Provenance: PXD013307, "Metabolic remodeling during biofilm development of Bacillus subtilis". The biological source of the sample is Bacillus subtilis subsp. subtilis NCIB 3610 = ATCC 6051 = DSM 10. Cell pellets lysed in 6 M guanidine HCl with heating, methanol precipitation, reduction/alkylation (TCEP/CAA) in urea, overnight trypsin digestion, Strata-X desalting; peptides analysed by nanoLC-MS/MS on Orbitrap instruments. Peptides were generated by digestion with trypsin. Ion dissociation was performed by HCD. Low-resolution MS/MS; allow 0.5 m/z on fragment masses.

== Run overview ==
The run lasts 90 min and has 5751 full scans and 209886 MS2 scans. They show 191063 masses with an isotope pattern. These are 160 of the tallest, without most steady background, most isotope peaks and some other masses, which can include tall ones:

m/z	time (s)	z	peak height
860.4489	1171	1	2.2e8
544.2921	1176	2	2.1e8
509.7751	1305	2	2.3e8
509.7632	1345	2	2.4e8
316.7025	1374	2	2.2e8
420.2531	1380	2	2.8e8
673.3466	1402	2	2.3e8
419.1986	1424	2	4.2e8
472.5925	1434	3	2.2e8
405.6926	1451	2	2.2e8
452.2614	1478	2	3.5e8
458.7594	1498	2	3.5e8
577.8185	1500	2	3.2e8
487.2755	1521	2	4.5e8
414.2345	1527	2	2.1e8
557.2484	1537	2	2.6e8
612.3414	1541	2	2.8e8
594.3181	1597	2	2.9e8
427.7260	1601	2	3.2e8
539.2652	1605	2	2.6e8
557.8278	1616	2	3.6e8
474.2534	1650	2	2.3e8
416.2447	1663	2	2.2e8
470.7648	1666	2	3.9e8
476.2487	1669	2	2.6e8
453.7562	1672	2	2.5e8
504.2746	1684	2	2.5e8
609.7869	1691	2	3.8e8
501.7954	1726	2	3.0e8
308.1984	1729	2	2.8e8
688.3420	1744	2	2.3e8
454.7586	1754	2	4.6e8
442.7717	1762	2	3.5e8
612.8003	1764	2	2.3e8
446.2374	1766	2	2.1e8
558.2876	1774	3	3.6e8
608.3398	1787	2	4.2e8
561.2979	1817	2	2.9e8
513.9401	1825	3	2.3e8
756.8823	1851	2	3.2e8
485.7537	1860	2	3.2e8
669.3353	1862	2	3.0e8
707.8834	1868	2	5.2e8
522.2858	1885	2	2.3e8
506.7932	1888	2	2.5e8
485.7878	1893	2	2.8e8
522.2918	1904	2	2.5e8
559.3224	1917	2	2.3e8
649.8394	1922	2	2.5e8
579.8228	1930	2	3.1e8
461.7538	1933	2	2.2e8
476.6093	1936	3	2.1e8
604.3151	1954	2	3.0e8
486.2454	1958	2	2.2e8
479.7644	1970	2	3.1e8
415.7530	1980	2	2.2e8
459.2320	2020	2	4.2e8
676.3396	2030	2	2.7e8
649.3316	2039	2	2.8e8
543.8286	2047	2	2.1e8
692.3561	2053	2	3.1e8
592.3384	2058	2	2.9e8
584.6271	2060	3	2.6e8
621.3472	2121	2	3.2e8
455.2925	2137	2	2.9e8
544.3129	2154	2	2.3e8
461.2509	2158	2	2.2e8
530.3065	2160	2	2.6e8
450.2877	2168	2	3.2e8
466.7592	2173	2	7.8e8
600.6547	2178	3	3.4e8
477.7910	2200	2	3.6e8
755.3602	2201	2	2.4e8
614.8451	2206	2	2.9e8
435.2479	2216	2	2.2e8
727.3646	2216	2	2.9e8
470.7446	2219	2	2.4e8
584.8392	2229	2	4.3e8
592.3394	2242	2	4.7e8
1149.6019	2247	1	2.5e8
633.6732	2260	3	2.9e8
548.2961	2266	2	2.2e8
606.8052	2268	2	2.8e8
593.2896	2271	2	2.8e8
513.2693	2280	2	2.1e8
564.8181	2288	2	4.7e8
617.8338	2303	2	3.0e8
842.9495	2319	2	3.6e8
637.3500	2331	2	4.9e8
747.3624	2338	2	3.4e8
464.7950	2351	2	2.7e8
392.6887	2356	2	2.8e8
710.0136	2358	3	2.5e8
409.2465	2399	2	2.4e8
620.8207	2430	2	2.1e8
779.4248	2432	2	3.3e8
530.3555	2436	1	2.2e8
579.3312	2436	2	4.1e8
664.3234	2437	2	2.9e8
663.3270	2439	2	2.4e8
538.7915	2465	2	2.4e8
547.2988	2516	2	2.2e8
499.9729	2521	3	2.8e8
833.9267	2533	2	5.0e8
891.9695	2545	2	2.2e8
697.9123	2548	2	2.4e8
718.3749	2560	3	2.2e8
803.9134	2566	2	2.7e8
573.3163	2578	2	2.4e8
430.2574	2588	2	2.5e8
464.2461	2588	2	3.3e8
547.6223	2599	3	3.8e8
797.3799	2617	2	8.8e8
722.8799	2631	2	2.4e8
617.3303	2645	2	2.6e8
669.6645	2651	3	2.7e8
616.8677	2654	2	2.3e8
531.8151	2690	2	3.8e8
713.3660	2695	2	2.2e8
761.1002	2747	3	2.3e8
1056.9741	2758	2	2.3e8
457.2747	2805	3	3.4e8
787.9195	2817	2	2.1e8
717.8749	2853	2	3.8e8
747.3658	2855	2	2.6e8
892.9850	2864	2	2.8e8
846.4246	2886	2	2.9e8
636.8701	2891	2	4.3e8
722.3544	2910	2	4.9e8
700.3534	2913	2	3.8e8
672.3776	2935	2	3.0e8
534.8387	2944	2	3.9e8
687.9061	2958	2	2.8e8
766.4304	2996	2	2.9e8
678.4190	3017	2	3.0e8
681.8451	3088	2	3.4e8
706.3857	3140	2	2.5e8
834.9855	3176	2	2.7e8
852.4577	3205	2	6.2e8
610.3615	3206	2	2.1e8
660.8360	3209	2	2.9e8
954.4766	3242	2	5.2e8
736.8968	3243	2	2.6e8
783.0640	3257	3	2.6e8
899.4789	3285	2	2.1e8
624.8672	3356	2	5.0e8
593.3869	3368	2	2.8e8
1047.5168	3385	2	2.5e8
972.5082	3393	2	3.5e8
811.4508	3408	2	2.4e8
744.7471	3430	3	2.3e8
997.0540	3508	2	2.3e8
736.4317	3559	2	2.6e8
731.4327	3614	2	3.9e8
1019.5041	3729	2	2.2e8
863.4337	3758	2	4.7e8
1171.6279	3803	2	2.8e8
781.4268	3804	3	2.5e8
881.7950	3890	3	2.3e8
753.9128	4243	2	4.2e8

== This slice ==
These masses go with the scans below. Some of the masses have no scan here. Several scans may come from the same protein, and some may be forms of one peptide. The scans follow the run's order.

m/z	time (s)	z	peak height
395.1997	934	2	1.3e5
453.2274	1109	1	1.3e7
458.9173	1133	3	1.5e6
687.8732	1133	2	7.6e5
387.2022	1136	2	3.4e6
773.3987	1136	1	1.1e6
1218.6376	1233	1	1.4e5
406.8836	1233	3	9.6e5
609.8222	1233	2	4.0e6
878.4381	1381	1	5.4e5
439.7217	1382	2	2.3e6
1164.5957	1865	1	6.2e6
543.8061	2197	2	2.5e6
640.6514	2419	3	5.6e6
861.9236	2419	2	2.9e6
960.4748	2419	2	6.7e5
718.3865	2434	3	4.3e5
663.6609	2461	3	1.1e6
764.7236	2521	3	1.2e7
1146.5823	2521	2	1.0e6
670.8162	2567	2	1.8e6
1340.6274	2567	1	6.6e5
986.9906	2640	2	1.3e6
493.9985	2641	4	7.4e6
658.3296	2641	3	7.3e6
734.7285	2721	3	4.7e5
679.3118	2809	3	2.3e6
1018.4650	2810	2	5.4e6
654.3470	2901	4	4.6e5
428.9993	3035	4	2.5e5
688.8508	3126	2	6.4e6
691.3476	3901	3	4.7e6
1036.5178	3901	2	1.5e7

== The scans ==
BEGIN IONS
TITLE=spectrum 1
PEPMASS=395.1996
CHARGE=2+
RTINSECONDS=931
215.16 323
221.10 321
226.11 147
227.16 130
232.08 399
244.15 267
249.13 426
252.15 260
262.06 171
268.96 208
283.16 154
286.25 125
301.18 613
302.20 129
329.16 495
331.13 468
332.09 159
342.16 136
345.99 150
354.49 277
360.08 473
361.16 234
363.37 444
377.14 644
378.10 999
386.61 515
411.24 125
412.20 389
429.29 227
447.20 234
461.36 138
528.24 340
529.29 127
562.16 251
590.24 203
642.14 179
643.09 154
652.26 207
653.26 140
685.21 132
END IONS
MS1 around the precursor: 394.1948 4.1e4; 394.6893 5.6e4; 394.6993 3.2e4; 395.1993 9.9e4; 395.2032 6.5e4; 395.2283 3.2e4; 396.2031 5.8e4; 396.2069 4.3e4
Rank 1: M[Oxidation]NVQGPK (very high, 99%)
Annotated peaks: y4(2+) = 215.16, y2-H2O = 226.11, y2 = 244.15, b2 = 262.06, y3-H2O = 283.16, y3 = 301.18, b3 = 361.16, y4 = 429.29, y5 = 528.24, y5+i = 529.29

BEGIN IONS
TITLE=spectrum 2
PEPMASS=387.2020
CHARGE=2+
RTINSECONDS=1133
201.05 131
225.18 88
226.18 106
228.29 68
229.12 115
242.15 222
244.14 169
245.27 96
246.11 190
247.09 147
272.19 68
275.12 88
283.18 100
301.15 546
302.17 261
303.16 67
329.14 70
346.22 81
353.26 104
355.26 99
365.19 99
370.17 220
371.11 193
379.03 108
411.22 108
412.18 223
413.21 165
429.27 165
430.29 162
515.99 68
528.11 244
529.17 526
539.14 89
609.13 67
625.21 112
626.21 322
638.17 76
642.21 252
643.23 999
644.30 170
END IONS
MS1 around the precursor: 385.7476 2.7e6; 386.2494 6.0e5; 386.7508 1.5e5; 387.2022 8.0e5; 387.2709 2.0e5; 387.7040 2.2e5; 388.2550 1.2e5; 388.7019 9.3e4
Relative to scan 1, this peptide measures about 16.00 Da lighter. Shared peaks include scan 1's y2, y3 and y4. Shifted by that mass: that scan's b2 to 246.11.
Rank 1: MNVQGPK (very high, 99%)
Annotated peaks: b2-NH3 = 229.12, y2 = 244.14, b2 = 246.11, y3-H2O = 283.18, y3 = 301.15, y4-NH3 = 412.18, y4 = 429.27, b6-H2O = 609.13, y6 = 642.21

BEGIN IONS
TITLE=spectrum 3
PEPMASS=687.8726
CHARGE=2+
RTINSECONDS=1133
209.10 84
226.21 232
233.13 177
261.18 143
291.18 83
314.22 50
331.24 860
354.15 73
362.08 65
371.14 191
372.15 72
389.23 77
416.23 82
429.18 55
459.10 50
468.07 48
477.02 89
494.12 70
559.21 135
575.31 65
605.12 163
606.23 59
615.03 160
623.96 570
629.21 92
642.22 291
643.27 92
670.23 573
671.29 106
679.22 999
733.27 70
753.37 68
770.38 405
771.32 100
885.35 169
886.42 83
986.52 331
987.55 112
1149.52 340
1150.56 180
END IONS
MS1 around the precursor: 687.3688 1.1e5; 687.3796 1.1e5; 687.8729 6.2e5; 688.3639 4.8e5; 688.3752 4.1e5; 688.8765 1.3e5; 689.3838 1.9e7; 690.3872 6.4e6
Rank 1: KPYTDQPEIKR (very high, 99%)
Annotated peaks: b2-NH3 = 209.10, b2 = 226.21, b3-H2O = 371.14, b3 = 389.23, y3 = 416.23, y9(2+) = 575.31, b5 = 605.12, b5+i = 606.23, y10-H2O(2+) = 615.03, y10(2+) = 623.96, y5 = 642.22, y5+i = 643.27, p-H2O(2+) = 679.22, b6 = 733.27, y6-NH3 = 753.37, y6 = 770.38, y6+i = 771.32, y7 = 885.35, y7+i = 886.42, y8 = 986.52, y8+i = 987.55, y9 = 1149.52, y9+i = 1150.56

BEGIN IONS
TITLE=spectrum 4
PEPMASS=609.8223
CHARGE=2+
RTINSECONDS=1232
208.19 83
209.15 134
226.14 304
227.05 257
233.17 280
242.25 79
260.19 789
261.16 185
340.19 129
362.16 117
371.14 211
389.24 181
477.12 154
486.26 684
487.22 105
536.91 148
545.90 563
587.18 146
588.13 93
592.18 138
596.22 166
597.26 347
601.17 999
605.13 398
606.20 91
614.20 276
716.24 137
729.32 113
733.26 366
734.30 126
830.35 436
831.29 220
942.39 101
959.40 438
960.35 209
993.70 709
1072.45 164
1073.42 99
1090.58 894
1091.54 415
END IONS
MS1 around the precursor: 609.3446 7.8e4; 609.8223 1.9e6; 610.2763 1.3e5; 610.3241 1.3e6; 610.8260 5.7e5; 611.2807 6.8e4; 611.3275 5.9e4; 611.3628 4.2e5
Against scan 3, the neutral mass is about 156.10 Da lighter. Shared peaks include scan 3's b2, b5 and b6. Shifted by that mass: scan 3's y3 to 260.19 (y2 here), y5 to 486.26 (y4 here), y6 to 614.20 (y5 here), y7 to 729.32 (y6 here), y8 to 830.35 (y7 here).
Rank 1: KPYTDQPEIK (very high, 99%)
Annotated peaks: b2-H2O = 208.19, b2-NH3 = 209.15, b2 = 226.14, y2-H2O = 242.25, y2 = 260.19, b3-H2O = 371.14, y3 or b3 = 389.24, y4 = 486.26, y4+i = 487.22, b9(2+) or y9-H2O(2+) = 536.91, y9(2+) = 545.90, b5-H2O = 587.18, y5-H2O = 596.22, y5-NH3 = 597.26, p-H2O(2+) = 601.17, b5 = 605.13, b5+i = 606.20, y5 = 614.20, b6-NH3 = 716.24, y6 = 729.32, b6 = 733.26, b6+i = 734.30, y7 = 830.35, y7+i = 831.29, b8-NH3 = 942.39, b8 = 959.40, b8+i = 960.35, b9 = 1072.45, b9+i = 1073.42, y9 = 1090.58, y9+i = 1091.54

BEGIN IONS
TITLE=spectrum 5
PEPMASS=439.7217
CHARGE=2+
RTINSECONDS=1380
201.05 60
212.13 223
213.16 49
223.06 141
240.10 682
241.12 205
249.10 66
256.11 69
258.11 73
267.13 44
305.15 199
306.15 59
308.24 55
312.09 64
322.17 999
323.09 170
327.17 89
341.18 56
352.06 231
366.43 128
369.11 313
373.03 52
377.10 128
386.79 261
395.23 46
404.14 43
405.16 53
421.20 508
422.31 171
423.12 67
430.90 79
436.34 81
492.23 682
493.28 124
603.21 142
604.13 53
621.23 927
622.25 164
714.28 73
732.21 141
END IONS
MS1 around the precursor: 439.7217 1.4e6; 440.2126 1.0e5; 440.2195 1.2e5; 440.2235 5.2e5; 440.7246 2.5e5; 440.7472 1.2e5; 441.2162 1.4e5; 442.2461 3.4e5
Rank 1: EQEAVFR (very high, 98%)
Annotated peaks: b2-H2O = 240.10, b2 = 258.11, y2-NH3 = 305.15, y2 = 322.17, b3-H2O = 369.11, y3-NH3 = 404.14, y3 = 421.20, y3+i = 422.31, y4 = 492.23, y4+i = 493.28, y5-H2O = 603.21, y5-H2O+i = 604.13, y5 = 621.23, y5+i = 622.25

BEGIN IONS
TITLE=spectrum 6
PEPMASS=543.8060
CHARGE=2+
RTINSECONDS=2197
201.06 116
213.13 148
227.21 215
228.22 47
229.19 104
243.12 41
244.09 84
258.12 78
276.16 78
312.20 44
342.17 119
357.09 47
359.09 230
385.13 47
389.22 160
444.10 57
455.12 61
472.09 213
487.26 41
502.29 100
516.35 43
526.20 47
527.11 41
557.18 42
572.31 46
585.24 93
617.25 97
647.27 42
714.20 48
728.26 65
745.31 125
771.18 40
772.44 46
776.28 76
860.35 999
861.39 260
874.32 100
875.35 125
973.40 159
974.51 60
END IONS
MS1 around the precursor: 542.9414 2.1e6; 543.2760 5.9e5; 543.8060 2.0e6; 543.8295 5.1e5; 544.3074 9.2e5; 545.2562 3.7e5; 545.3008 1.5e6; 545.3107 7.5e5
Rank 1: LIDQDLLEK (very high, 99%)
Annotated peaks: b2 = 227.21, y2-H2O = 258.12, y2 = 276.16, b3 = 342.17, y3 = 389.22, y8(2+) = 487.26, y4 = 502.29, a5 = 557.18, b5 = 585.24, y5 = 617.25, y6-NH3 = 728.26, y6 = 745.31, y7 = 860.35, y7+i = 861.39, y8 = 973.40, y8+i = 974.51

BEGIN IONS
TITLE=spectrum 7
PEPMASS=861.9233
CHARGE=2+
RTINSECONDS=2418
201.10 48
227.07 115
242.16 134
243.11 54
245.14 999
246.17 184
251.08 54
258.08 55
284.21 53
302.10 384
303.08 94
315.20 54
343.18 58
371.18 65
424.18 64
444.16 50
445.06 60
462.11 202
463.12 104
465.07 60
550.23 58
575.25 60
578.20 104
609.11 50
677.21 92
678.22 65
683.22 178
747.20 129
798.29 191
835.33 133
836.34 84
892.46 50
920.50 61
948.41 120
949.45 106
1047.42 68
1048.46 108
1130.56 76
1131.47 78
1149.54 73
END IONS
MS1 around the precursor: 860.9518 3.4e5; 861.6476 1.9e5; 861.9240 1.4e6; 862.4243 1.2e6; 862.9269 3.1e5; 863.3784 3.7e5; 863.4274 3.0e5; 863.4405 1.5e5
Rank 1: LGAEPETHIVTLC[Carbamidomethyl]GPE (very high, 99%)
Annotated peaks: y2-H2O = 227.07, b3 = 242.16, y2 = 245.14, y3-H2O = 284.21, y3 = 302.10, a4 = 343.18, b4 = 371.18, y4-H2O = 444.16, y4-NH3 = 445.06, y4 = 462.11, y5 = 575.25, y12(2+) = 677.21, b8 = 835.33, b8+i = 836.34, a9 = 920.50, b9 = 948.41, b10 = 1047.42, b11-H2O = 1130.56

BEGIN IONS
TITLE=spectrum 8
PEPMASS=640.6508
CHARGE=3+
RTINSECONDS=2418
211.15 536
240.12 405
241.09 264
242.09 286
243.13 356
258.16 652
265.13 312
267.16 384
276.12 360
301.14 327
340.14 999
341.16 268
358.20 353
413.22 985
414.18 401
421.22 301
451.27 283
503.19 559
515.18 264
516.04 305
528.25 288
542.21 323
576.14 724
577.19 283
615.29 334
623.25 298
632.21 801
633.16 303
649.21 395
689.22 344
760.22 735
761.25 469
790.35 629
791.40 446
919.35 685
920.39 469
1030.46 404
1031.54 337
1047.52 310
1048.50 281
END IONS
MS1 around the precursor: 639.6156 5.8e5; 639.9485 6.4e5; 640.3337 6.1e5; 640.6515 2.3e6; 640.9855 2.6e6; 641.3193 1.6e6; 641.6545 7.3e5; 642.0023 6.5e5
Rank 1: PIEYEQLQETLYHEK (very high, 99%)
Annotated peaks: b2 = 211.15, y2 = 276.12, b3 = 340.14, y3 = 413.22, y7-H2O(2+) = 451.27, b4 = 503.19, y8-H2O(2+) = 515.18, y4 = 576.14, y4+i = 577.19, b5 = 632.21, b5+i = 633.16, y5 = 689.22, b6 = 760.22, b6+i = 761.25, y6 = 790.35, y7 = 919.35, y7+i = 920.39, y8 = 1047.52

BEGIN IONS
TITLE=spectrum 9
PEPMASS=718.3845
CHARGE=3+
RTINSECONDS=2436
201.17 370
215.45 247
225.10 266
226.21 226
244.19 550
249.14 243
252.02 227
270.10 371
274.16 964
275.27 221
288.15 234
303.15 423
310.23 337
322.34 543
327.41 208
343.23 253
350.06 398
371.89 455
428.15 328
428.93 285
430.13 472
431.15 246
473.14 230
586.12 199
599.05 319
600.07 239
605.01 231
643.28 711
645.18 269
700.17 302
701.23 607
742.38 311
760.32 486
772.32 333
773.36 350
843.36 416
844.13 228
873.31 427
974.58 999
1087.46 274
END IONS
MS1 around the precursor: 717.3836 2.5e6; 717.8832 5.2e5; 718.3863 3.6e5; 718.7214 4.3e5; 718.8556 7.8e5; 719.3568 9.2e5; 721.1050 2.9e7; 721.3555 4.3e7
Rank 1: SHAPHLVIIGGDLAEGGVPSAR (high, 90%)
Annotated peaks: b2 = 225.10, b6(2+) or y7(2+) = 322.34, b7(2+) = 371.89, b8(2+) = 428.15, y4 = 430.13, b12(2+) = 599.05, y7 or b6 = 643.28, b7 = 742.38, y8 = 772.32, y9 = 843.36

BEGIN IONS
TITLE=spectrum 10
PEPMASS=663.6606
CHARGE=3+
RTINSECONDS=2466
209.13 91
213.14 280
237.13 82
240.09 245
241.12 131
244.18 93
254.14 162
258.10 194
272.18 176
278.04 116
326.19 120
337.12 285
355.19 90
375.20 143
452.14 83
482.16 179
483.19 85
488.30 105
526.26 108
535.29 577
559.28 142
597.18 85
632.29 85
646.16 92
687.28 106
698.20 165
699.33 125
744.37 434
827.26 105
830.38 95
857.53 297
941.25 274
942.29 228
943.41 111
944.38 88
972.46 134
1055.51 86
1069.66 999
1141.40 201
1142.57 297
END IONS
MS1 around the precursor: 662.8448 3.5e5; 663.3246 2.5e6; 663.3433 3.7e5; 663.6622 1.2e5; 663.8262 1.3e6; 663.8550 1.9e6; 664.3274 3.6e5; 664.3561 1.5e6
Rank 1: NEM[Oxidation]VHVPDGIAHFLEHK (high, 90%)
Annotated peaks: b2 = 244.18, y4 or y9(2+) = 526.26, y11(2+) = 632.29

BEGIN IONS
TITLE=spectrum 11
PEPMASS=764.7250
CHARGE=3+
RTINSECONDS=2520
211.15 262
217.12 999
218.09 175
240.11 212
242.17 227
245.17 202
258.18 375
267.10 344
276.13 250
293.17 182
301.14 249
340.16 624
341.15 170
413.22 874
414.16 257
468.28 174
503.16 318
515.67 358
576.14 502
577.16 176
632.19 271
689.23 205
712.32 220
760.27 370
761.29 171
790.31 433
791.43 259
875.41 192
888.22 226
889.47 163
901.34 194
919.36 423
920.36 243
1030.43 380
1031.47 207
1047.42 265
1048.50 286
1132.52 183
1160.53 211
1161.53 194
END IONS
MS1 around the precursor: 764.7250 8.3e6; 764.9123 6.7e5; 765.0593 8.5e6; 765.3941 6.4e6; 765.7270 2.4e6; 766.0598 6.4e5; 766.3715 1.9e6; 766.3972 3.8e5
Compared with scan 8, this peptide measures about 372.22 Da heavier. Shared peaks include that scan's y2, y3, y4, y5, y6, y7 and y8. Shifted by that mass: that scan's b3 to 712.32 (b6 here), b4 to 875.41 (b7 here), b6 to 1132.52 (b9 here).
Rank 1: MIKPIEYEQLQETLYHEK (very high, 99%)
Annotated peaks: a2 = 217.12, b2 = 245.17, y2 = 276.13, y3 = 413.22, y3+i = 414.16, b8(2+) = 503.16, y4 = 576.14, y4+i = 577.16, y5 = 689.23, b6 = 712.32, y6 = 790.31, y6+i = 791.43, b7 = 875.41, y7-H2O = 901.34, y7 = 919.36, y7+i = 920.36, y8-NH3 = 1030.43, y8-NH3+i = 1031.47, y8 = 1047.42, b9 = 1132.52, y9 = 1160.53, y9+i = 1161.53

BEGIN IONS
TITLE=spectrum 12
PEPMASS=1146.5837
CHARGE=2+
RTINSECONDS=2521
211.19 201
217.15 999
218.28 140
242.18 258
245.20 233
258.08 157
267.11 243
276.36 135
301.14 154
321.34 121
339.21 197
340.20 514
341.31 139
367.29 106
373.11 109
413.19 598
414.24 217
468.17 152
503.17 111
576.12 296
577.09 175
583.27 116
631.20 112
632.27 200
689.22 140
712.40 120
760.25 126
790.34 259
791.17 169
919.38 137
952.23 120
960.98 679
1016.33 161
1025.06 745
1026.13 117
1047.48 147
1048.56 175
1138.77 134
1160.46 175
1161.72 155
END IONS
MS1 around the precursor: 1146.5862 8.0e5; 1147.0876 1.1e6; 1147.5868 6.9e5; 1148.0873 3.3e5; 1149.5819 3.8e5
Same neutral mass as scan 11, at another charge and at about the same time. The peaks in common include scan 11's y2, y3, y4, y5, y6, y7, y8 and y9.
Rank 1: MIKPIEYEQLQETLYHEK (very high, 99%)
Annotated peaks: a2 = 217.15, b2 = 245.20, y2-H2O = 258.08, y2 = 276.36, b3 = 373.11, y3 = 413.19, y3+i = 414.24, y4 = 576.12, b5 = 583.27, y5 = 689.22, b6 = 712.40, y6 = 790.34, y6+i = 791.17, y7 = 919.38, y8 = 1047.48, y9 = 1160.46

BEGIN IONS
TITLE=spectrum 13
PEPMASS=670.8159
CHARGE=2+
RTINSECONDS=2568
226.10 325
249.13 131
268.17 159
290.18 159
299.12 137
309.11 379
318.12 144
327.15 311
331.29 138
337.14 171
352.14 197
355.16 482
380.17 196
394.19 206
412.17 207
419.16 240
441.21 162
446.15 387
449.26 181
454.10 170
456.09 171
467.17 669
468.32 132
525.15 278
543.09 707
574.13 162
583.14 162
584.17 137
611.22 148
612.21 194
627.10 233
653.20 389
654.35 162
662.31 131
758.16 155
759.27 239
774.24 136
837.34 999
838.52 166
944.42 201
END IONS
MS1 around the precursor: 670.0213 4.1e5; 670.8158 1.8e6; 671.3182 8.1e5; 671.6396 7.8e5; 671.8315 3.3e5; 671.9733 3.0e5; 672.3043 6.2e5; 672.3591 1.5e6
Rank 1: [Gln->pyro-Glu]-QGASANAFTSFTR (high, 90%)
Annotated peaks: a4 = 299.12, b4-H2O = 309.11, b4 = 327.15, b5-H2O = 380.17, b7 = 583.14, y5 = 611.22, y6 = 758.16

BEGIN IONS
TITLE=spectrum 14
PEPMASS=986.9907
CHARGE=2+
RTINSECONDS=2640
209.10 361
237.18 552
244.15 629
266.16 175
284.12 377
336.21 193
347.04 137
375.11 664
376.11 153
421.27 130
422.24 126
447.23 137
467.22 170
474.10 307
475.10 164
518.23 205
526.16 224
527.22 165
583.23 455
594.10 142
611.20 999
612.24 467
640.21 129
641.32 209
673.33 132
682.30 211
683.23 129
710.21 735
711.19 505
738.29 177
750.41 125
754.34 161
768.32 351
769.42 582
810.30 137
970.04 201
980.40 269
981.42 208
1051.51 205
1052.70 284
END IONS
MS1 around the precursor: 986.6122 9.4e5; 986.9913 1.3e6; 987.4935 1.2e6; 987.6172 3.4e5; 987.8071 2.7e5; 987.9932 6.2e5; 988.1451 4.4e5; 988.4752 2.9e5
Rank 1: NEMVHVPDGIAHFLEHK (very high, 99%)
Annotated peaks: b2 = 244.15, y2-H2O = 266.16, y2 = 284.12, a3 = 347.04, b3 = 375.11, b3+i = 376.11, b4 = 474.10, y4 = 526.16, a5 = 583.23, b5-NH3 = 594.10, b5 = 611.20, b5+i = 612.24, y5 = 673.33, a6 = 682.30, b6 = 710.21, y13(2+) = 750.41, y6 = 810.30, y9 = 1051.51

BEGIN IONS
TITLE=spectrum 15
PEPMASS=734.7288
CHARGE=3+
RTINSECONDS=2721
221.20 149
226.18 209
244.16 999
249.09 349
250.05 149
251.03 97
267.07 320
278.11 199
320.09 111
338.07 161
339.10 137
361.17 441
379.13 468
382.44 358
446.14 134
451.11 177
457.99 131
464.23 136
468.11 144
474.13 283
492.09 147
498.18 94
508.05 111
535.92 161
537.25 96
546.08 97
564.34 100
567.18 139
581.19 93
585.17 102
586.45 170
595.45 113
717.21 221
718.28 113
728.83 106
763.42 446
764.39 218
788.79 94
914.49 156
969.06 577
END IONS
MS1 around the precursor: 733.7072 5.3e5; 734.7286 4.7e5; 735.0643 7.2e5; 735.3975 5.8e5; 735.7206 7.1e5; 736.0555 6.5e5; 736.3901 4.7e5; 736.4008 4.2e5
Rank 1: SSYLIKPELSSAYPVVSYAK (high, 90%)
Annotated peaks: b3-H2O = 320.09, b3 = 338.07, y7(2+) = 382.44, b4 = 451.11, y4 = 468.11, b5 = 564.34, y5 = 567.18, y11(2+) = 586.45, p-H2O(3+) = 728.83, y7 = 763.42, y7+i = 764.39

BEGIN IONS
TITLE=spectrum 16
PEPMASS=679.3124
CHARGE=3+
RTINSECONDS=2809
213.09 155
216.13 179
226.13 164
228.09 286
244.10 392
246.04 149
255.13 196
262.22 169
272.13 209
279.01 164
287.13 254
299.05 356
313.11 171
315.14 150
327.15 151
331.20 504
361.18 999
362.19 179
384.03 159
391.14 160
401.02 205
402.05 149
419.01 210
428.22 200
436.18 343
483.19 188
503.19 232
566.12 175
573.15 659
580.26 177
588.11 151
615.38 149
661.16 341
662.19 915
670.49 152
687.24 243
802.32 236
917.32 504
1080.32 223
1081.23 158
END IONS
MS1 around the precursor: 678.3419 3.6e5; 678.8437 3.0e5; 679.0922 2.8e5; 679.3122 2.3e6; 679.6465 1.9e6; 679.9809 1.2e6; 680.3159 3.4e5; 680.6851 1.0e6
Rank 1: GIIGQEINMYDDNPDWR (high, 90%)
Annotated peaks: y4(2+) = 287.13, y2 = 361.18, y2+i = 362.19, y4 = 573.15, b6-H2O = 580.26, y5 = 687.24, y6 = 802.32, y7 = 917.32, y8 = 1080.32, y8+i = 1081.23

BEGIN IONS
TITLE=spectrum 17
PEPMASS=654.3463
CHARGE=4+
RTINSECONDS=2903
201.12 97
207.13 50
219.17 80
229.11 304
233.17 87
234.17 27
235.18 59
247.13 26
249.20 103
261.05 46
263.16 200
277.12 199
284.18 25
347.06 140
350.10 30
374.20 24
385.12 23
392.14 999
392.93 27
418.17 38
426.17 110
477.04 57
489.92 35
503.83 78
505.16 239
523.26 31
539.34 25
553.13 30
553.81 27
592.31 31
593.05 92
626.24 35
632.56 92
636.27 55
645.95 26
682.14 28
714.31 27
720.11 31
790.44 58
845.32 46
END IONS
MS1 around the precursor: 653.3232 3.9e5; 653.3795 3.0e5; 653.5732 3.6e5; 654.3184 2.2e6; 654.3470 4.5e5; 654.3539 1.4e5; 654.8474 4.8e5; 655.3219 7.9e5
Rank 1: FVPLGKNEMVHVPDGIAHFLEHK (high, 90%)
Annotated peaks: y3(2+) = 207.13, a2 = 219.17, b2-H2O or b4(2+) = 229.11, b2 = 247.13, y2 = 284.18, y11(2+) = 632.56, y12(2+) = 682.14

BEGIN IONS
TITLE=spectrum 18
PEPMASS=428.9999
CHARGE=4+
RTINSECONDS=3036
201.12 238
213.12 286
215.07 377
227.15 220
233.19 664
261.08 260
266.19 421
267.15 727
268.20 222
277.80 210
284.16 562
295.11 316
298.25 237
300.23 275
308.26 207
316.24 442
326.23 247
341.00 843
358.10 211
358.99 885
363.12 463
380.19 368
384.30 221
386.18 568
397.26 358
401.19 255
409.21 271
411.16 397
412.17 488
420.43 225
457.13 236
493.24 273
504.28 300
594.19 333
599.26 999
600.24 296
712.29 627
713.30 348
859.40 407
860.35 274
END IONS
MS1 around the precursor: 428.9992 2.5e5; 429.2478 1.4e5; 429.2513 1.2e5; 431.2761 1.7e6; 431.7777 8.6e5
Rank 1: GKPPLTIFFISDIHK (low, 50%); or GKPPLTLFFISDIHK (low, 50%)
Annotated peaks for the first candidate: y2-H2O or b3-NH3 = 266.19, y2 = 284.16, y5(2+) = 300.23, b4-NH3 = 363.12, b4 = 380.19, y3 = 397.26, b5 = 493.24, b6 = 594.19, y5 = 599.26, y5+i = 600.24, y6 = 712.29, y6+i = 713.30, y7 = 859.40, y7+i = 860.35

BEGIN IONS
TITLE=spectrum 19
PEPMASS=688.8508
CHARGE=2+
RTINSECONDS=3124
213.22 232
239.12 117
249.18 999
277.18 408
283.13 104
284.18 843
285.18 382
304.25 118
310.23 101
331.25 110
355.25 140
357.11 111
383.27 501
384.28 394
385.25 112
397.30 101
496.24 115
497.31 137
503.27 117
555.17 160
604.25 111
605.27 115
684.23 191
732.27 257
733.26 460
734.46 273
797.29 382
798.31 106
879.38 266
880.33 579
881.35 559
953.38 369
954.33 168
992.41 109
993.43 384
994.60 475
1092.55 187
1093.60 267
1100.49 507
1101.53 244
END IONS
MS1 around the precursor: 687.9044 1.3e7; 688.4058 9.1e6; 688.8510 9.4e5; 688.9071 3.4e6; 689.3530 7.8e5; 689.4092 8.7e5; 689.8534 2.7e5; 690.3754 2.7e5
Rank 1: LYFGVIENMYK (very high, 99%)
Annotated peaks: a2 = 249.18, b2 = 277.18, y2 = 310.23, y4 = 555.17, y5 = 684.23, y6 = 797.29, y6+i = 798.31, y7-NH3 = 879.38, y8 = 953.38, y8+i = 954.33, y9 = 1100.49, y9+i = 1101.53

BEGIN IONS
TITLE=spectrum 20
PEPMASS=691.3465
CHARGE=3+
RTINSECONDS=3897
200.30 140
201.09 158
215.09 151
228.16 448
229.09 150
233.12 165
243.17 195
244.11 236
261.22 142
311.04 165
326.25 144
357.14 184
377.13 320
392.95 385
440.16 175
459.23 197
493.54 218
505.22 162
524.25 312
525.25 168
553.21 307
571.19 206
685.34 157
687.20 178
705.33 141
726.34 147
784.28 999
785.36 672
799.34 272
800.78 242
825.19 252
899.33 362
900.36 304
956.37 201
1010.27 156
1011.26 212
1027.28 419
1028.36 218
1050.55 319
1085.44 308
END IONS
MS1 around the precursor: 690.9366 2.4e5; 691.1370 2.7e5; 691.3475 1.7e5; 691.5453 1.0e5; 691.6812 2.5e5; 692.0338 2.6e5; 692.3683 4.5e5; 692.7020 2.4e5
Rank 1: NLETLIDFVQDPYFTEK (very high, 99%)
Annotated peaks: b2 = 228.16, b3 = 357.14, y3 = 377.13, y6(2+) = 392.95, b4-H2O = 440.16, y8-H2O(2+) = 505.22, y4 = 524.25, b5-H2O = 553.21, b5 = 571.19, p-H2O(3+) = 685.34, y5 = 687.20, y6 = 784.28, b7 = 799.34, y7 = 899.33, y8 = 1027.28, y8+i = 1028.36

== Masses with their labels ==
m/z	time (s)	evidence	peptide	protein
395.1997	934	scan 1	M[Oxidation]NVQGPK	ymfH
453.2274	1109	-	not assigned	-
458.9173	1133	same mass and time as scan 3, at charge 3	KPYTDQPEIKR	ymfH
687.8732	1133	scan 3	KPYTDQPEIKR	ymfH
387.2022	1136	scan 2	MNVQGPK	ymfH
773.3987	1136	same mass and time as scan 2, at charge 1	MNVQGPK	ymfH
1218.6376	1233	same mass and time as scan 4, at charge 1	KPYTDQPEIK	ymfH
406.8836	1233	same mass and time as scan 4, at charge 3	KPYTDQPEIK	ymfH
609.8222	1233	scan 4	KPYTDQPEIK	ymfH
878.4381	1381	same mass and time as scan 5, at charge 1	EQEAVFR	ymfH
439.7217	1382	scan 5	EQEAVFR	ymfH
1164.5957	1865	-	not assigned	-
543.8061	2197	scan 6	LIDQDLLEK	ypbG
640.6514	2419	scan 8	PIEYEQLQETLYHEK	ymfH
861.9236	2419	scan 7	LGAEPETHIVTLC[Carbamidomethyl]GPE	ypbG
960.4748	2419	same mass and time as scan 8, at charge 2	PIEYEQLQETLYHEK	ymfH
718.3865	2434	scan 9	SHAPHLVIIGGDLAEGGVPSAR	ypbG
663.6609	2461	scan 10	NEM[Oxidation]VHVPDGIAHFLEHK	ymfH
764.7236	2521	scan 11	MIKPIEYEQLQETLYHEK	ymfH
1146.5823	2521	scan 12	MIKPIEYEQLQETLYHEK	ymfH
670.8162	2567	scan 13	[Gln->pyro-Glu]-QGASANAFTSFTR	ymfH
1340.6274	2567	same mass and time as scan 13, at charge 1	[Gln->pyro-Glu]-QGASANAFTSFTR	ymfH
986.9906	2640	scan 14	NEMVHVPDGIAHFLEHK	ymfH
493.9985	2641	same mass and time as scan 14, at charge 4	NEMVHVPDGIAHFLEHK	ymfH
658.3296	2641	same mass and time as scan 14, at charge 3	NEMVHVPDGIAHFLEHK	ymfH
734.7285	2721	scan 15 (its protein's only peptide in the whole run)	SSYLIKPELSSAYPVVSYAK	yodT (rests on one peptide)
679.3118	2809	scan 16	GIIGQEINMYDDNPDWR	ymfH
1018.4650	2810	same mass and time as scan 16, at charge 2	GIIGQEINMYDDNPDWR	ymfH
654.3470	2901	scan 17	FVPLGKNEMVHVPDGIAHFLEHK	ymfH
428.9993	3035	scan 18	GKPPLTIFFISDIHK (I or L uncertain)	ypbG
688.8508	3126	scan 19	LYFGVIENMYK	ymfH
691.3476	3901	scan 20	NLETLIDFVQDPYFTEK	ymfH
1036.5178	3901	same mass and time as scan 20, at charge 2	NLETLIDFVQDPYFTEK	ymfH

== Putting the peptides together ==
- Scans 1, 2, 3, 4, 5, 8, 10, 11, 12, 13, 14, 16, 17, 19 and 20: 12 peptides of Uncharacterized zinc protease YmfH (ymfH, O31766). These scans cover residues 1-18, 51-73, 89-101, 115-131, 138-165, 225-235, 240-246 and 253-259 of its 428 residues.
- Scans 6, 7, 9 and 18: 4 peptides of Uncharacterized protein YpbG (ypbG, P50733). These scans cover residues 43-57, 59-67, 70-91 and 244-259 of its 259 residues.